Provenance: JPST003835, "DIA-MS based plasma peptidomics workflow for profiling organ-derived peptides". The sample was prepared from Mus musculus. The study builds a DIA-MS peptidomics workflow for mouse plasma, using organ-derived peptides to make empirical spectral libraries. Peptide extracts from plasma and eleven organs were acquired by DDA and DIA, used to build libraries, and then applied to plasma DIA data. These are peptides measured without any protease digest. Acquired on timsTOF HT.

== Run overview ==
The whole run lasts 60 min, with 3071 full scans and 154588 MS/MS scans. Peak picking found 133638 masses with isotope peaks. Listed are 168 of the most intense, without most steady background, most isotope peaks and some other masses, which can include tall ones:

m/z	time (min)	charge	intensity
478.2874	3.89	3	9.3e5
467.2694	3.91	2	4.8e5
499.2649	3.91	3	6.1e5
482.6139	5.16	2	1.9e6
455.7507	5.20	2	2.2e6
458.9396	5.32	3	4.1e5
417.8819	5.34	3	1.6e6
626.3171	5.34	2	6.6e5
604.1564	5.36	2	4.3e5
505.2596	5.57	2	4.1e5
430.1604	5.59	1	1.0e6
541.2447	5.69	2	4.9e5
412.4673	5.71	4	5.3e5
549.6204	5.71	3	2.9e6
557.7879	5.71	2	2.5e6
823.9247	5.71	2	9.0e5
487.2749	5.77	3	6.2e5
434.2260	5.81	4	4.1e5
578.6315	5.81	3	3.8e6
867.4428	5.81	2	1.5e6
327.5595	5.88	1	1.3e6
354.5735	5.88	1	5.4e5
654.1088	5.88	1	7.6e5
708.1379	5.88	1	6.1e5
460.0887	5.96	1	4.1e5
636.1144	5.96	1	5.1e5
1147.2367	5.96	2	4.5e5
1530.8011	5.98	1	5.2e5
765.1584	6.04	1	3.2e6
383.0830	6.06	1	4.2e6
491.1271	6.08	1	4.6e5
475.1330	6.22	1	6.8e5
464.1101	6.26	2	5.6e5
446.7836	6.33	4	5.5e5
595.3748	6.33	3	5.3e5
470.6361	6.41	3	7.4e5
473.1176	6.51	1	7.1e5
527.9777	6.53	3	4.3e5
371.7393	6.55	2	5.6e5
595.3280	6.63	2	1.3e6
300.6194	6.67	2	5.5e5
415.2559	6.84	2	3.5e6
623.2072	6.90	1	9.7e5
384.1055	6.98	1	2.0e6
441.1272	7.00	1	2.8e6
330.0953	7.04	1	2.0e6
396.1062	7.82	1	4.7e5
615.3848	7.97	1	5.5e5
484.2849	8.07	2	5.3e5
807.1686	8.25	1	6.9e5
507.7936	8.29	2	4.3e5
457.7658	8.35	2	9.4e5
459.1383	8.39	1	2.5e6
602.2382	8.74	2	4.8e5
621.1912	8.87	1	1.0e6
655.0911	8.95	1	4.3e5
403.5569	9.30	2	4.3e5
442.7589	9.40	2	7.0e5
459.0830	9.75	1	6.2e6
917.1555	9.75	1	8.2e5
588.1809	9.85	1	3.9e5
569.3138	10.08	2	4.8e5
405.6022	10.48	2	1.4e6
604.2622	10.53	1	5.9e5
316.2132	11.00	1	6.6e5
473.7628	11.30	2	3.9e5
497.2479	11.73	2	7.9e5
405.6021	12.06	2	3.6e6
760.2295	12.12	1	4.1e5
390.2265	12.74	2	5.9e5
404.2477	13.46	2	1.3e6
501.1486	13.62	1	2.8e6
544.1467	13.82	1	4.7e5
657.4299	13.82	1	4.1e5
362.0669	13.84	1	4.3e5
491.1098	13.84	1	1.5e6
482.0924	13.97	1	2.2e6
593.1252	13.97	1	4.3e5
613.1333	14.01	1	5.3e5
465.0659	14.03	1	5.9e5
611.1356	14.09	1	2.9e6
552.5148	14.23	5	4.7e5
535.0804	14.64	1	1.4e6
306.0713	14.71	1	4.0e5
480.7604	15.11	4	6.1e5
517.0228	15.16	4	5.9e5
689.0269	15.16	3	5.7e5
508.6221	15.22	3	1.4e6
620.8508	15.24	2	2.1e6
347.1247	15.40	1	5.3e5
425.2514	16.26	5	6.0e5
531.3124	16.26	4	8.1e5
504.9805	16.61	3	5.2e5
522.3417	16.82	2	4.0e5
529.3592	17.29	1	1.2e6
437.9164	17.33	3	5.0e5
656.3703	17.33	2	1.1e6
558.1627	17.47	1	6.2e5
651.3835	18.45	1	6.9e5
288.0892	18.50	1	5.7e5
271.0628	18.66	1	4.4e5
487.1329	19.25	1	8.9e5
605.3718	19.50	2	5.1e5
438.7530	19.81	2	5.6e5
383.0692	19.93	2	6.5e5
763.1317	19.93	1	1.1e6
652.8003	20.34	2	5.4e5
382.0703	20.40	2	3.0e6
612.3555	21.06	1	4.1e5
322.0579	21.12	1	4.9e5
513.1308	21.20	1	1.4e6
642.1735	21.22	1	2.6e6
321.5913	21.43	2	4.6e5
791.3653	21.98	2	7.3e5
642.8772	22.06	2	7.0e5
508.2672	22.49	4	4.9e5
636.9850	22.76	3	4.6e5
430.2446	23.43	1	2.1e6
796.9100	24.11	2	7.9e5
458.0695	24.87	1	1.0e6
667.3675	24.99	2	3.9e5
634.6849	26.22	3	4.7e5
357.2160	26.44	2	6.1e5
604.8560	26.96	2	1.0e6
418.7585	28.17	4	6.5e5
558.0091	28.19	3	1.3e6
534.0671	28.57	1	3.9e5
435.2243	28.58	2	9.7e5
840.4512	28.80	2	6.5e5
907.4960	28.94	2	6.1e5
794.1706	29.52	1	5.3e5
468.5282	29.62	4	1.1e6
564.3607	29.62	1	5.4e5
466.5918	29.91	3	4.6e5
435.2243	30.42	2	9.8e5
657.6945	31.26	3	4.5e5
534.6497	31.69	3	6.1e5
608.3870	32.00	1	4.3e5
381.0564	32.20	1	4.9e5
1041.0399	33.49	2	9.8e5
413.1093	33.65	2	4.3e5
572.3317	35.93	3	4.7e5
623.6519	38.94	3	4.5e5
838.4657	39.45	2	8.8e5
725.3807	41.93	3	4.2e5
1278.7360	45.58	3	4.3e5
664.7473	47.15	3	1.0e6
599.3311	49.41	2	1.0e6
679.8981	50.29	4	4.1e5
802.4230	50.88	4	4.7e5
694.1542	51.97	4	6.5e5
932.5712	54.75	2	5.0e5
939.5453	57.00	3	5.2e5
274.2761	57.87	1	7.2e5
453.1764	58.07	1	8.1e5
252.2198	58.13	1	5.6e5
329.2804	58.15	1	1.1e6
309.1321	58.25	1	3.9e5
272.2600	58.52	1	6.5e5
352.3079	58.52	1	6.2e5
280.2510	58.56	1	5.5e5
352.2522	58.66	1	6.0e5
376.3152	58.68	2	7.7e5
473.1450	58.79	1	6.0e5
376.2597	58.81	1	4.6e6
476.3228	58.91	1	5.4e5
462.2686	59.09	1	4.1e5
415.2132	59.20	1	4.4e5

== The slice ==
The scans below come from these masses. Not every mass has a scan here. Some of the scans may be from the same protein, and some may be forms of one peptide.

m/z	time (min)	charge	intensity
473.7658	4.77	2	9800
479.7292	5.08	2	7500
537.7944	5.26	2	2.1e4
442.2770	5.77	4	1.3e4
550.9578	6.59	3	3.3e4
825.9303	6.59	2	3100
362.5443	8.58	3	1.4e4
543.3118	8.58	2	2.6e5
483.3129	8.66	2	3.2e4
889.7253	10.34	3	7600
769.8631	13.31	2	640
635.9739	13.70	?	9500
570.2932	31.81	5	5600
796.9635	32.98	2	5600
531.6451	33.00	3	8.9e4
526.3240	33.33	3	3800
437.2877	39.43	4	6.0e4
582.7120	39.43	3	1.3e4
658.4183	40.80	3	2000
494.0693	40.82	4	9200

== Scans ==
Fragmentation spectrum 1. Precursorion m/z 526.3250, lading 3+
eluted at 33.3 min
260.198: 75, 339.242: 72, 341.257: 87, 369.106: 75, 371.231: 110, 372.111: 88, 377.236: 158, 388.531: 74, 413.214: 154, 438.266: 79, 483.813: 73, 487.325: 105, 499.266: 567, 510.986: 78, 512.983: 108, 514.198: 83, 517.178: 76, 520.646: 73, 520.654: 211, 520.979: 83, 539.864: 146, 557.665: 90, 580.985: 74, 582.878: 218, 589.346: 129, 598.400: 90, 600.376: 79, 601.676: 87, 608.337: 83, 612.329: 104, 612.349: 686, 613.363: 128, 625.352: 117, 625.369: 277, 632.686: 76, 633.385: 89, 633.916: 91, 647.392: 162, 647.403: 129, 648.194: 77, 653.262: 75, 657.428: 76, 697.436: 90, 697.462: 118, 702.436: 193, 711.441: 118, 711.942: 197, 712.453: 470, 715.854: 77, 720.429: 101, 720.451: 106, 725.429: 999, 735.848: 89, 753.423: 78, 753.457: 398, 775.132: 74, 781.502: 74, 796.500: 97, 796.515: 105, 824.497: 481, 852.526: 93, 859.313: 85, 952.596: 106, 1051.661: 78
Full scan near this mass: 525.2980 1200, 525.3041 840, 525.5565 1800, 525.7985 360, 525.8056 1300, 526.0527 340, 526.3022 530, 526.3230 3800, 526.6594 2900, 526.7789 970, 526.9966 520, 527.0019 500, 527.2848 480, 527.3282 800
Fragment ions:
- 413.214: y3
- 625.369: y5
- 753.457: y6
- 377.236: y6^2
- 852.526: y7
- 499.266: b4
- 612.349: b5
- 725.429: b6
- 824.497: b7
- 952.596: b8
- 1051.661: b9
- 582.878: b10^2
- 647.403: b11^2
- 711.441: b12^2
- 608.337: y5-NH3
- 702.436: b12-H2O^2
- 697.436: a6
- 796.500: a7
- 520.646: prec-NH3^3
- 341.257: internal LVK
- 371.231: internal LEK
- 520.979: prec-NH3^3 iso1
- 711.942: b12^2 iso1
Proposed sequence: RLNDLLVKVLEKH
Reliability: very strong

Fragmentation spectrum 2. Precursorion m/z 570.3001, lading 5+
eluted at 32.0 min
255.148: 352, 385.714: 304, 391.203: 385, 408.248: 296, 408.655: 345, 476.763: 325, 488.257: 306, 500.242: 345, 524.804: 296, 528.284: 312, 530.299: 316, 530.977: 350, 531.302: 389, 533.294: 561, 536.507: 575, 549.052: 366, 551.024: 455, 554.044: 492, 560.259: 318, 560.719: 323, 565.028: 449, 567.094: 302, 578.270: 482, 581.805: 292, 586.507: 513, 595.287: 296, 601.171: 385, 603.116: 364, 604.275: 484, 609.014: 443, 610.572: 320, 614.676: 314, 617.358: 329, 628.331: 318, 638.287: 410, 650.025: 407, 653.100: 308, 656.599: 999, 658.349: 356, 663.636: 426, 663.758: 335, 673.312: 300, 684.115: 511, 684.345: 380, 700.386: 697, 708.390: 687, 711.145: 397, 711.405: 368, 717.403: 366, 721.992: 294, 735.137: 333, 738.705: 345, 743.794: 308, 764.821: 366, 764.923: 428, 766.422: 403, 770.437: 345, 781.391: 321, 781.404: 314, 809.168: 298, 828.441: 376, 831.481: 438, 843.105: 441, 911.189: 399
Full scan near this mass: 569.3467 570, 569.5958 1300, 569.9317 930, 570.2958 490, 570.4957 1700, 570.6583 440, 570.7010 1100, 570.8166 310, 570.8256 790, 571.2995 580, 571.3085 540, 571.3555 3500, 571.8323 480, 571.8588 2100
Fragment ions:
- 255.148: y2
- 684.345: y5
- 781.404: y6
- 391.203: y6^2
- 708.390: y11^2
- 764.923: y12^2
- 614.676: y15^3
- 700.386: y17^3
- 781.391: b14^2
Proposed sequence: HSPPENSKEAEILEVLRHPKDWVH
Reliability: strong

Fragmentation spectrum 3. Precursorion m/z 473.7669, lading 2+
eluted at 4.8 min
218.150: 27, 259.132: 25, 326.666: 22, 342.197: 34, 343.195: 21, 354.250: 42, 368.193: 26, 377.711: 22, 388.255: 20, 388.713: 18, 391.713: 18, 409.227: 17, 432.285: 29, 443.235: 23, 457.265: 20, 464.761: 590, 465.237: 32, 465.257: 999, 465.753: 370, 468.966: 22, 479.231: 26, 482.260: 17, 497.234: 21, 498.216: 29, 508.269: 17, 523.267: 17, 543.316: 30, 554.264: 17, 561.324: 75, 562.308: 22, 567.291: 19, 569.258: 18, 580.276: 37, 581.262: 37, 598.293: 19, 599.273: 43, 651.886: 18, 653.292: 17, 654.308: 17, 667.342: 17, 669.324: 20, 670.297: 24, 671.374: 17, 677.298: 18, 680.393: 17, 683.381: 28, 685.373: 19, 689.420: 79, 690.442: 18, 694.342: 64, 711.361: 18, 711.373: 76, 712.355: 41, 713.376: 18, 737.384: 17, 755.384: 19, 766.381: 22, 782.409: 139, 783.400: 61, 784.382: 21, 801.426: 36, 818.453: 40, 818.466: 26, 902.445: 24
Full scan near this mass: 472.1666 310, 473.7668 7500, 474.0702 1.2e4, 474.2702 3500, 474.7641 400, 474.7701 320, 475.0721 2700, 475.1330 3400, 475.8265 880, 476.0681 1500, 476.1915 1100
Fragment ions:
- 218.150: y2
- 432.285: y4
- 561.324: y5
- 689.420: y6
- 818.466: y7
- 543.316: y5-H2O
- 801.426: y7-NH3
- 368.193: b3-H2O
- 497.234: b4-H2O
- 498.216: b4-NH3
- 598.293: b5-H2O
- 599.273: b5-NH3
- 711.373: b6-H2O
- 712.355: b6-NH3
- 782.409: b7-H2O
- 783.400: b7-NH3
- 391.713: b7-H2O^2
- 464.761: prec-H2O^2
- 465.257: prec-NH3^2
Proposed sequence: QEKETIAK
Reliability: very strong

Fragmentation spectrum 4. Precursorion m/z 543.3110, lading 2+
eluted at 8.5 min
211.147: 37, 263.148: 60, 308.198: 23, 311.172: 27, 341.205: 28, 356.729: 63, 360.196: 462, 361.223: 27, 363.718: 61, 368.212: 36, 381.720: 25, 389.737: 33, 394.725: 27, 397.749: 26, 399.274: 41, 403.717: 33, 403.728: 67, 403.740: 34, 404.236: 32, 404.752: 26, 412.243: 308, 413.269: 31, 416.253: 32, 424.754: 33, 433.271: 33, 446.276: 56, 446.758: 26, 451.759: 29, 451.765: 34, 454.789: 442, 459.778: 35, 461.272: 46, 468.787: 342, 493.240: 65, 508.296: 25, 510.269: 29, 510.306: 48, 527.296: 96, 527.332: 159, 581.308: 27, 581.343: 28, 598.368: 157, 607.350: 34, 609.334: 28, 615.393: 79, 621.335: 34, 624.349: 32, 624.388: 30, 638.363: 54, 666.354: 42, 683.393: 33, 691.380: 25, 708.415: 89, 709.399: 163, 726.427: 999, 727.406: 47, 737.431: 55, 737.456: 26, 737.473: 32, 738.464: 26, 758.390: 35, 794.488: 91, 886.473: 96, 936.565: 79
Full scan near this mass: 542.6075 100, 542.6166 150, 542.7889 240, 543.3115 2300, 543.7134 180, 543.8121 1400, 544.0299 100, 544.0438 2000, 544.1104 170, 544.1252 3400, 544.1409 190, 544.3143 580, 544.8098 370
Fragment ions:
- 263.148: y2
- 360.196: y3
- 758.390: y7
- 886.473: y8
- 399.274: b4
- 527.332: b5
- 598.368: b6
- 726.427: b7
- 363.718: b7^2
- 412.243: b8^2
- 936.565: b9
- 468.787: b9^2
- 510.306: b5-NH3
- 581.343: b6-NH3
- 708.415: b7-H2O
- 709.399: b7-NH3
- 403.728: b8-NH3^2
- 459.778: b9-H2O^2
- 211.147: internal PI
Proposed sequence: AKKAQAQPIM
Reliability: very strong

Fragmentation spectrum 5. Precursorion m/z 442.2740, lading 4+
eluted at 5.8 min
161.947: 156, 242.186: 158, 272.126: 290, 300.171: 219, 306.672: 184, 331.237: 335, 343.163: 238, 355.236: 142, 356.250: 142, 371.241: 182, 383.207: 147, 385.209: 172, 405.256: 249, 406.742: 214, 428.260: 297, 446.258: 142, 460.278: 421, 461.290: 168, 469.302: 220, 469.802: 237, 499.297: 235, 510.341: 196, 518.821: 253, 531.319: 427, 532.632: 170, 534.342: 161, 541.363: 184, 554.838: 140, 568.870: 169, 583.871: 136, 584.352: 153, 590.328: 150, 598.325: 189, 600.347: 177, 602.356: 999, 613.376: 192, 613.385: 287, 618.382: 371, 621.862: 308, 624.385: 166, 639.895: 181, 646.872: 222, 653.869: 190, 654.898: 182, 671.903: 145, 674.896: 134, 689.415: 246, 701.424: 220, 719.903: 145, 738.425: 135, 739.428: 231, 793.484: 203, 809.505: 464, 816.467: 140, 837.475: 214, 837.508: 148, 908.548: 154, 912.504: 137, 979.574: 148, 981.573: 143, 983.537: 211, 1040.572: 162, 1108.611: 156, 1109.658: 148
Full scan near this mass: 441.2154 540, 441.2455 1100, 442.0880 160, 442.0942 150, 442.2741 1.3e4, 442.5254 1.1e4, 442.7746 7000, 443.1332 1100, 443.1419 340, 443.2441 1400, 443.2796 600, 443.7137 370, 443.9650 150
Fragment ions:
- 331.237: y3
- 460.278: y4
- 531.319: y5
- 602.356: y6
- 701.424: y7
- 621.862: y14^2
- 355.236: b7^2
- 618.382: b14^2
- 242.186: y2-H2O
- 983.537: y11-NH3
- 1040.572: y12-NH3
- 584.352: y13-H2O^2
- 272.126: internal AAE
- 300.171: internal GKGG
- 343.163: internal AAEA
- 371.241: internal KGGK
- 385.209: internal AEAL
Proposed sequence: AKKPVGKGGKGGVAAEALK
Reliability: strong

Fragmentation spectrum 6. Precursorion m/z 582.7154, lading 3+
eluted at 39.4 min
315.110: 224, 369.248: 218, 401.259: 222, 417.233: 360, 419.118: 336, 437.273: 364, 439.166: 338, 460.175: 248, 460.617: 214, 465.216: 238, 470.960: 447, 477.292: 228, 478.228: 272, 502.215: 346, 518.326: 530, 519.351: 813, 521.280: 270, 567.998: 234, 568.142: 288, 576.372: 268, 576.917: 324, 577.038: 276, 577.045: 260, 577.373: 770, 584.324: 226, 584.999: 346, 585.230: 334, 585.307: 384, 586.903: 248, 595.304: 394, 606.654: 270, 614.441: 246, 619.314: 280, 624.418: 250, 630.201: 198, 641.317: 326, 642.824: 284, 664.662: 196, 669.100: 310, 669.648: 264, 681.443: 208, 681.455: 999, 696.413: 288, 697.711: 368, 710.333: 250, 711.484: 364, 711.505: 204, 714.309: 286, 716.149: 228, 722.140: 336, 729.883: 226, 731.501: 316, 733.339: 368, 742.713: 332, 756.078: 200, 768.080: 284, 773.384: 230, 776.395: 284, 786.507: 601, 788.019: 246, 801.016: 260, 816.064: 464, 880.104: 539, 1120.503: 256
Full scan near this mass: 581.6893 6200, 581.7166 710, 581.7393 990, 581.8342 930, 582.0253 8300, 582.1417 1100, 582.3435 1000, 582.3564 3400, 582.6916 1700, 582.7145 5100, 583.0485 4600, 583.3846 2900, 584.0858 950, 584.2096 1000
Fragment ions:
- 614.441: y5
- 711.484: y6
- 519.351: y9^2
- 518.326: b10^2
- 786.507: b15^2
- 577.038: prec-NH3^3
Proposed sequence: [Acetyl]-AAALARLGLRPVKLVR
Reliability: strong

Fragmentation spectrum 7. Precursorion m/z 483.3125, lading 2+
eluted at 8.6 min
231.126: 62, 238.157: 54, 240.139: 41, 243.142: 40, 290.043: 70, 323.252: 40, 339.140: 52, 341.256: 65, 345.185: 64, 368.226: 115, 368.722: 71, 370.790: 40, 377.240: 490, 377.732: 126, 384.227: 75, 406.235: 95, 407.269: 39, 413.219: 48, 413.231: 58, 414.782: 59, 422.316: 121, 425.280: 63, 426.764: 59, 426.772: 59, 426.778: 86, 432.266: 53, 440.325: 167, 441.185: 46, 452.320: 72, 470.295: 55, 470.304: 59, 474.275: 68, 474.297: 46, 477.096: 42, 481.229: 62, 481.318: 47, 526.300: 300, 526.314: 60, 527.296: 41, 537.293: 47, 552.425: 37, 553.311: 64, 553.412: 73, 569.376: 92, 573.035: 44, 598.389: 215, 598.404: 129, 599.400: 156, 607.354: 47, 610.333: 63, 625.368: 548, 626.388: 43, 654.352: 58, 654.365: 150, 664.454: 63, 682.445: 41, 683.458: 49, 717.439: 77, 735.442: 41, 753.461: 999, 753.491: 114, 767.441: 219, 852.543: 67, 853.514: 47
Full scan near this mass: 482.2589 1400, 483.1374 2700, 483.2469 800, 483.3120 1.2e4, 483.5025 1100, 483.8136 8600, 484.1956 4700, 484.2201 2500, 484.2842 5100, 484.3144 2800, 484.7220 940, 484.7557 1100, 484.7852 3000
Against scan 1, the neutral mass is about 611.34 Da lighter. The peaks in common include scan 1's y3, y5, y6, y6^2 and y7. Moved by the same mass: scan 1's b8 to 341.256 (b3 here), b9 to 440.325 (b4 here).
Fragment ions:
- 413.219: y3
- 526.300: y4
- 625.368: y5
- 753.461: y6
- 377.240: y6^2
- 852.543: y7
- 426.772: y7^2
- 341.256: b3
- 440.325: b4
- 553.412: b5
- 682.445: b6
- 607.354: y5-H2O
- 735.442: y6-H2O
- 368.226: y6-H2O^2
- 368.722: y6-NH3^2
- 422.316: b4-H2O
- 474.297: prec-H2O^2
- 470.295: internal KVLE
Proposed sequence: LVKVLEKH
Reliability: very strong

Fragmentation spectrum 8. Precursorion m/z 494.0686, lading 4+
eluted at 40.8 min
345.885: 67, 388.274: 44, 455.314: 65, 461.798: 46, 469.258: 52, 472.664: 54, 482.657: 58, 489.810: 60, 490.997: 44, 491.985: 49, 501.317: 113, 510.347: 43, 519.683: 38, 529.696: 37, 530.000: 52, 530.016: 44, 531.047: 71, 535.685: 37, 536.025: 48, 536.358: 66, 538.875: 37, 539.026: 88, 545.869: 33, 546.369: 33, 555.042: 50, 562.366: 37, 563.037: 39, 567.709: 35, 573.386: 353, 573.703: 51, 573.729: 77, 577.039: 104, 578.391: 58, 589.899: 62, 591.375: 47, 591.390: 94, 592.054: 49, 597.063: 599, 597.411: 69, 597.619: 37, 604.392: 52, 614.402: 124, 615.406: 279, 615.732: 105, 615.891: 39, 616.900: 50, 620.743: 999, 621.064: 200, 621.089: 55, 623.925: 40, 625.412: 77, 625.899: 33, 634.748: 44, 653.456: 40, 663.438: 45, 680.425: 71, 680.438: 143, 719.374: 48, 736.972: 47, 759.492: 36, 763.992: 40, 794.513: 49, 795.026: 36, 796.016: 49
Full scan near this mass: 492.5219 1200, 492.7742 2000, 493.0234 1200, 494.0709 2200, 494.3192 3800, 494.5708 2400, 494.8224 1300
Fragment ions:
- 501.317: y4
- 614.402: y5
- 535.685: y14^3
- 573.386: y15^3
- 597.063: y16^3
- 620.743: y17^3
- 345.885: b10^3
- 680.438: b13^2
- 736.972: b14^2
- 794.513: y14-NH3^2
- 489.810: prec-NH3^4
Proposed sequence: [Acetyl]-AAALARLGLRPVKLVRVQ
Reliability: strong

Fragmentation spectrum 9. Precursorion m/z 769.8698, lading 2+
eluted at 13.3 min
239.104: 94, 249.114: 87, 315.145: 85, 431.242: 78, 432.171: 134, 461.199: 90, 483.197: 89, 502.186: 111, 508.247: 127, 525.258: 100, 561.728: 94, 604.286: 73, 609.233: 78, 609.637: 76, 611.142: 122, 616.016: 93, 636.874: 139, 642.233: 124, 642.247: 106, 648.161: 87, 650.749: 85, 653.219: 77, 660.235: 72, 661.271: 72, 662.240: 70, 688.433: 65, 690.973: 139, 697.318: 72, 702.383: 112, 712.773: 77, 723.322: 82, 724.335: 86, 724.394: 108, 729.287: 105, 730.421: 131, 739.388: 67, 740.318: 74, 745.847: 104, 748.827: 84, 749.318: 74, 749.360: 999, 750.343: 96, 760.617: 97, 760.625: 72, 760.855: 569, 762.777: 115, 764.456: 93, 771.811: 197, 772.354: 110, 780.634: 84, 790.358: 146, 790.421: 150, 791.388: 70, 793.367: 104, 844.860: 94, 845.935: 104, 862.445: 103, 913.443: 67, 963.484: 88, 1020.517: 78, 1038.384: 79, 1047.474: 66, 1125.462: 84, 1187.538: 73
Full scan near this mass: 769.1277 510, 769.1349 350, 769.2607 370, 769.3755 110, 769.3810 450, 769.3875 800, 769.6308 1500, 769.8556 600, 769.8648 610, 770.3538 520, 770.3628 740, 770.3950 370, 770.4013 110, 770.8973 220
Fragment ions:
- 508.247: y5
- 749.360: y8
- 862.445: y9
- 963.484: y10
- 1020.517: y11
- 432.171: b4
- 790.358: b8
- 502.186: b5-NH3
- 660.235: b7-NH3
- 772.354: b8-H2O
- 760.855: prec-H2O^2
Proposed sequence: QSSESGTLPSGPPGHT
Reliability: strong

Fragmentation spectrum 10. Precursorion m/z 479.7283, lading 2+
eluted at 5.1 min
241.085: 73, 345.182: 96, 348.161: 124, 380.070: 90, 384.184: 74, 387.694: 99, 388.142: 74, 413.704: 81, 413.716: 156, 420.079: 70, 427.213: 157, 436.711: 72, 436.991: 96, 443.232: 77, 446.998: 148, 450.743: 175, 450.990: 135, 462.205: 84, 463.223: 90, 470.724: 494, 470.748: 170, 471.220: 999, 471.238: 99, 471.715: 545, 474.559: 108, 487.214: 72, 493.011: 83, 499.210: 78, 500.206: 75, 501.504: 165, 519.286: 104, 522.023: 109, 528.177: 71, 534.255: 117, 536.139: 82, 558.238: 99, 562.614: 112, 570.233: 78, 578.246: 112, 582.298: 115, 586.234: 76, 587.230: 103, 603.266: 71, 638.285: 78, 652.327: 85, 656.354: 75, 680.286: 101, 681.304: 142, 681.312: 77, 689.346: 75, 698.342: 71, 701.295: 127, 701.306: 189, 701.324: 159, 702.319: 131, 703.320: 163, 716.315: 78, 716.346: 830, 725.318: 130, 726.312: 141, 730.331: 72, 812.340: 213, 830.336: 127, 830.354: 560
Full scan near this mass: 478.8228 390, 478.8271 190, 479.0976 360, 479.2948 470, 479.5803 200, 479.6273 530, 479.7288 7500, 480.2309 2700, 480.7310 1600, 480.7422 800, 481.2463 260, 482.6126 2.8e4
Fragment ions:
- 443.232: y4
- 701.306: y6
- 830.354: y7
- 603.266: b5
- 716.346: b6
- 427.213: b7^2
- 812.340: y7-H2O
- 499.210: b4-NH3
- 586.234: b5-NH3
- 698.342: b6-H2O
- 470.724: prec-H2O^2
- 471.220: prec-NH3^2
Proposed sequence: KEEESLHS
Reliability: very strong

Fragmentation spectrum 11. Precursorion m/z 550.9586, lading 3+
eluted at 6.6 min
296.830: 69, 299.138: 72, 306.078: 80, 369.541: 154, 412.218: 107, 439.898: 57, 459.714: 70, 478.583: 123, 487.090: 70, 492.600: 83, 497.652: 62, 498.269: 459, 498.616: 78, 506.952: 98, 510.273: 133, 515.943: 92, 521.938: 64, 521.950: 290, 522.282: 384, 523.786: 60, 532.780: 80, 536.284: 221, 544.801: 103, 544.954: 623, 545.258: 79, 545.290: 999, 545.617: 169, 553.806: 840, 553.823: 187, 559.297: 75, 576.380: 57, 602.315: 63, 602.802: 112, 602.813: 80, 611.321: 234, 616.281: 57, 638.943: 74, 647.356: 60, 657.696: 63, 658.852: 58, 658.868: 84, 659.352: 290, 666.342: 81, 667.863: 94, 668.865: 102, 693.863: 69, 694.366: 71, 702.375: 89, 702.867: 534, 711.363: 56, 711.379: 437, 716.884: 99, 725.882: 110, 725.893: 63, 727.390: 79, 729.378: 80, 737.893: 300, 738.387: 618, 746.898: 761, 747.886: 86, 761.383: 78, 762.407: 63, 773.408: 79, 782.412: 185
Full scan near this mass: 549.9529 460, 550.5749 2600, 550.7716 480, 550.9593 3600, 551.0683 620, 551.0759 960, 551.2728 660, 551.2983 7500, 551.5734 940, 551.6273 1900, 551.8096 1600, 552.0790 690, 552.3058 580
Fragment ions:
- 553.806: y10^2
- 611.321: y11^2
- 667.863: y12^2
- 711.379: y13^2
- 746.898: y14^2
- 498.269: y14^3
- 782.412: y15^2
- 545.258: b6
- 666.342: b13^2
- 773.408: b15^2
- 544.801: y10-H2O^2
- 602.315: y11-H2O^2
- 602.802: y11-NH3^2
- 658.852: y12-H2O^2
- 659.352: y12-NH3^2
- 702.375: y13-H2O^2
- 702.867: y13-NH3^2
- 737.893: y14-H2O^2
- 738.387: y14-NH3^2
- 299.138: b4-H2O
- 412.218: b5-H2O
- 544.954: prec-H2O^3
- 545.290: prec-H2O^3 iso1
- 602.813: y11-H2O^2 iso1
Proposed sequence: SAASIDGSRSRSRTLS
Reliability: very strong

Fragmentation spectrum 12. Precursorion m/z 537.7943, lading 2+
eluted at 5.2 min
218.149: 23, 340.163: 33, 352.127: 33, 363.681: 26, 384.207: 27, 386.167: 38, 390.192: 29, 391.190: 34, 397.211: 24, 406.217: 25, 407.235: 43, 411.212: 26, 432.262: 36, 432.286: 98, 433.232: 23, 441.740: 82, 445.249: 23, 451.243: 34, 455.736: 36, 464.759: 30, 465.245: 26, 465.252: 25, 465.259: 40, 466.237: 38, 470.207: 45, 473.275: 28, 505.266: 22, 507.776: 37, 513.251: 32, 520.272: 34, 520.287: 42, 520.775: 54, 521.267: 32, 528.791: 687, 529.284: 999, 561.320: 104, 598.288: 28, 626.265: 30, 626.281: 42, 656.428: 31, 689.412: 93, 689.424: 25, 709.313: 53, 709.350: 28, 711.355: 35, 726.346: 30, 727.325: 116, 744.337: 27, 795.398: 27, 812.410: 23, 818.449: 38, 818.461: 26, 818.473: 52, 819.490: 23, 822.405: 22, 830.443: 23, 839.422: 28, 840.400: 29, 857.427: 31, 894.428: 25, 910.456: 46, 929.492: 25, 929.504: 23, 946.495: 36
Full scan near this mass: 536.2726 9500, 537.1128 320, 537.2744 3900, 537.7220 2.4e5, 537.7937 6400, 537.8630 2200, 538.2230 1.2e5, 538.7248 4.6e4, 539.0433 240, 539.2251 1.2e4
Compared with scan 3, the neutral mass is about 128.05 Da heavier. Shared peaks include scan 3's y2, y4, y5, y6 and y7.
Fragment ions:
- 218.149: y2
- 432.286: y4
- 561.320: y5
- 689.424: y6
- 818.461: y7
- 386.167: b3
- 857.427: b7
- 929.492: y8-NH3
- 464.759: y8-H2O^2
- 465.252: y8-NH3^2
- 626.281: b5-NH3
- 726.346: b6-H2O
- 727.325: b6-NH3
- 363.681: b6-H2O^2
- 839.422: b7-H2O
- 840.400: b7-NH3
- 910.456: b8-H2O
- 455.736: b8-H2O^2
- 528.791: prec-H2O^2
- 529.284: prec-NH3^2
Proposed sequence: QQEKETIAK
Reliability: very strong

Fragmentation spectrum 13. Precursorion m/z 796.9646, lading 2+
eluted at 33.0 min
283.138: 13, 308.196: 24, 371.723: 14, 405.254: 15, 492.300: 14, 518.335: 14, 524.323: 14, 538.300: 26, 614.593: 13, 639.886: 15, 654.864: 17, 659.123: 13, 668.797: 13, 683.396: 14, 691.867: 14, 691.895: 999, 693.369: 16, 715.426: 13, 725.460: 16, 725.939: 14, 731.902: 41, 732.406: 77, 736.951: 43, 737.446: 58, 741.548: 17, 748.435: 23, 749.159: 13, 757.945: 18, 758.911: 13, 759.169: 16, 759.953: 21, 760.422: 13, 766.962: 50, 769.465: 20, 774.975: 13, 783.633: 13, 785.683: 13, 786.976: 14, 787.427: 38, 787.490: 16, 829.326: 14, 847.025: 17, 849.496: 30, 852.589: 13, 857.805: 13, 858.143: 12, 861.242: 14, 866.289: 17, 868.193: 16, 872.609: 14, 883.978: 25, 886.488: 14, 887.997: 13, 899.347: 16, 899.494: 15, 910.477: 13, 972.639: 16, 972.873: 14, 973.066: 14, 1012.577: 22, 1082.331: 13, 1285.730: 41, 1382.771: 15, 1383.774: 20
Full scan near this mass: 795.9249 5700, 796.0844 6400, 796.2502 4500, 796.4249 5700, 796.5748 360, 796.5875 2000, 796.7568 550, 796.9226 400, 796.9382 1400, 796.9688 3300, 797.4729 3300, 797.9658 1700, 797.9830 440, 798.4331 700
Fragment ions:
- 849.496: y8
- 538.300: y10^2
- 1285.730: y12
- 1382.771: y13
- 691.895: y13^2
- 748.435: y14^2
- 308.196: b3
- 405.254: b4
- 518.335: b5
- 1383.774: y13 iso1
Proposed sequence: PLPPLPEYGGKVRLG
Reliability: strong

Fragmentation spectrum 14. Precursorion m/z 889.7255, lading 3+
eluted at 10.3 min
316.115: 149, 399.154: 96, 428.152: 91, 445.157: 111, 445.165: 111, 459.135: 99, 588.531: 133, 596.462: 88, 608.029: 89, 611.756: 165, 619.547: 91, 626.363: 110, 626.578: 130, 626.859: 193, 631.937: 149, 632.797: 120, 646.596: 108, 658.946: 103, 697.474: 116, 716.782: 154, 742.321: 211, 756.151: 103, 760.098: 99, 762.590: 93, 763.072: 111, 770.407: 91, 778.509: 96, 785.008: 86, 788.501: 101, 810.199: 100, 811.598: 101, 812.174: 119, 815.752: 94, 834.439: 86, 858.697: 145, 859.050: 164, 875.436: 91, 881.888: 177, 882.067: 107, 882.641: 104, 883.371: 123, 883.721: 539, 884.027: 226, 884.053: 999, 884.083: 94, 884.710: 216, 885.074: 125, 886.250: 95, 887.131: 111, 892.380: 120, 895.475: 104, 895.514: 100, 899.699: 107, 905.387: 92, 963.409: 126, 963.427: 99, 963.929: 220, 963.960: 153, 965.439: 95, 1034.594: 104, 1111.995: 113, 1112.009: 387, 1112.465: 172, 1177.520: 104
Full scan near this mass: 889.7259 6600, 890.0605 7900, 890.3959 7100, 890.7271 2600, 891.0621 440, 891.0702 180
Fragment ions:
- 881.888: y15^2
- 963.427: y16^2
- 1112.009: y19^2
- 316.115: b3
- 445.157: b4
- 742.321: b7
- 905.387: b8
- 883.721: prec-H2O^3
- 884.053: prec-NH3^3
- 963.929: y16^2 iso1
Proposed sequence: EGEEPTVYSDDEEPKDETARKNE
Reliability: weak

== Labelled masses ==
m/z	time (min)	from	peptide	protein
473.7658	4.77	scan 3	QEKETIAK	Atp5pb
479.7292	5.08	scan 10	KEEESLHS	Trap1
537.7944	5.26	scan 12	QQEKETIAK	Atp5pb
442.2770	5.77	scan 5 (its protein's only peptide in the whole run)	AKKPVGKGGKGGVAAEALK	Mrpl54 (rests on one peptide)
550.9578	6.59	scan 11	SAASIDGSRSRSRTLS	Ndrg2
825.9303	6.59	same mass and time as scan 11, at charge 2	SAASIDGSRSRSRTLS	Ndrg2
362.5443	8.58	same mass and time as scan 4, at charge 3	AKKAQAQPIM	Atp5pb
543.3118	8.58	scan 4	AKKAQAQPIM	Atp5pb
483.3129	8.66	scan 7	LVKVLEKH	Trap1
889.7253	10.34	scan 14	EGEEPTVYSDDEEPKDETARKNE (uncertain)	Pgrmc1, if the peptide is right
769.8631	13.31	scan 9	QSSESGTLPSGPPGHT	Ndrg2
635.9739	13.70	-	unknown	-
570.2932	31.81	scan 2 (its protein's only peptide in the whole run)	HSPPENSKEAEILEVLRHPKDWVH	Cpox (rests on one peptide)
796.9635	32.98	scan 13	PLPPLPEYGGKVRLG	Atp5pb
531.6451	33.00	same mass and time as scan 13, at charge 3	PLPPLPEYGGKVRLG	Atp5pb
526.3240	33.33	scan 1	RLNDLLVKVLEKH	Trap1
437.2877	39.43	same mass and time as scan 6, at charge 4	[Acetyl]-AAALARLGLRPVKLVR	Mrpl53
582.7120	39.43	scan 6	[Acetyl]-AAALARLGLRPVKLVR	Mrpl53
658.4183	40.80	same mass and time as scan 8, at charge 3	[Acetyl]-AAALARLGLRPVKLVRVQ	Mrpl53
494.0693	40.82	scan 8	[Acetyl]-AAALARLGLRPVKLVRVQ	Mrpl53

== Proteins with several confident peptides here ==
- Scans 1, 7 and 10: 3 peptides of Heat shock protein 75 kDa, mitochondrial (Trap1, Q9CQN1). These scans cover residues 68-75 and 694-706 of its 706 residues.
- Scans 3, 4, 12 and 13: 4 peptides of ATP synthase peripheral stalk subunit b, mitochondrial (Atp5pb, Q9CQQ7). These scans cover residues 43-57, 230-238 and 247-256 of its 256 residues.
- Scans 6 and 8: 2 peptides of Large ribosomal subunit protein mL53 (Mrpl53, Q9D1H8). These scans cover residues 2-19 of its 118 residues.
- Scans 9 and 11: 2 peptides of Protein NDRG2 (Ndrg2, Q9QYG0). These scans cover residues 335-366 of its 371 residues.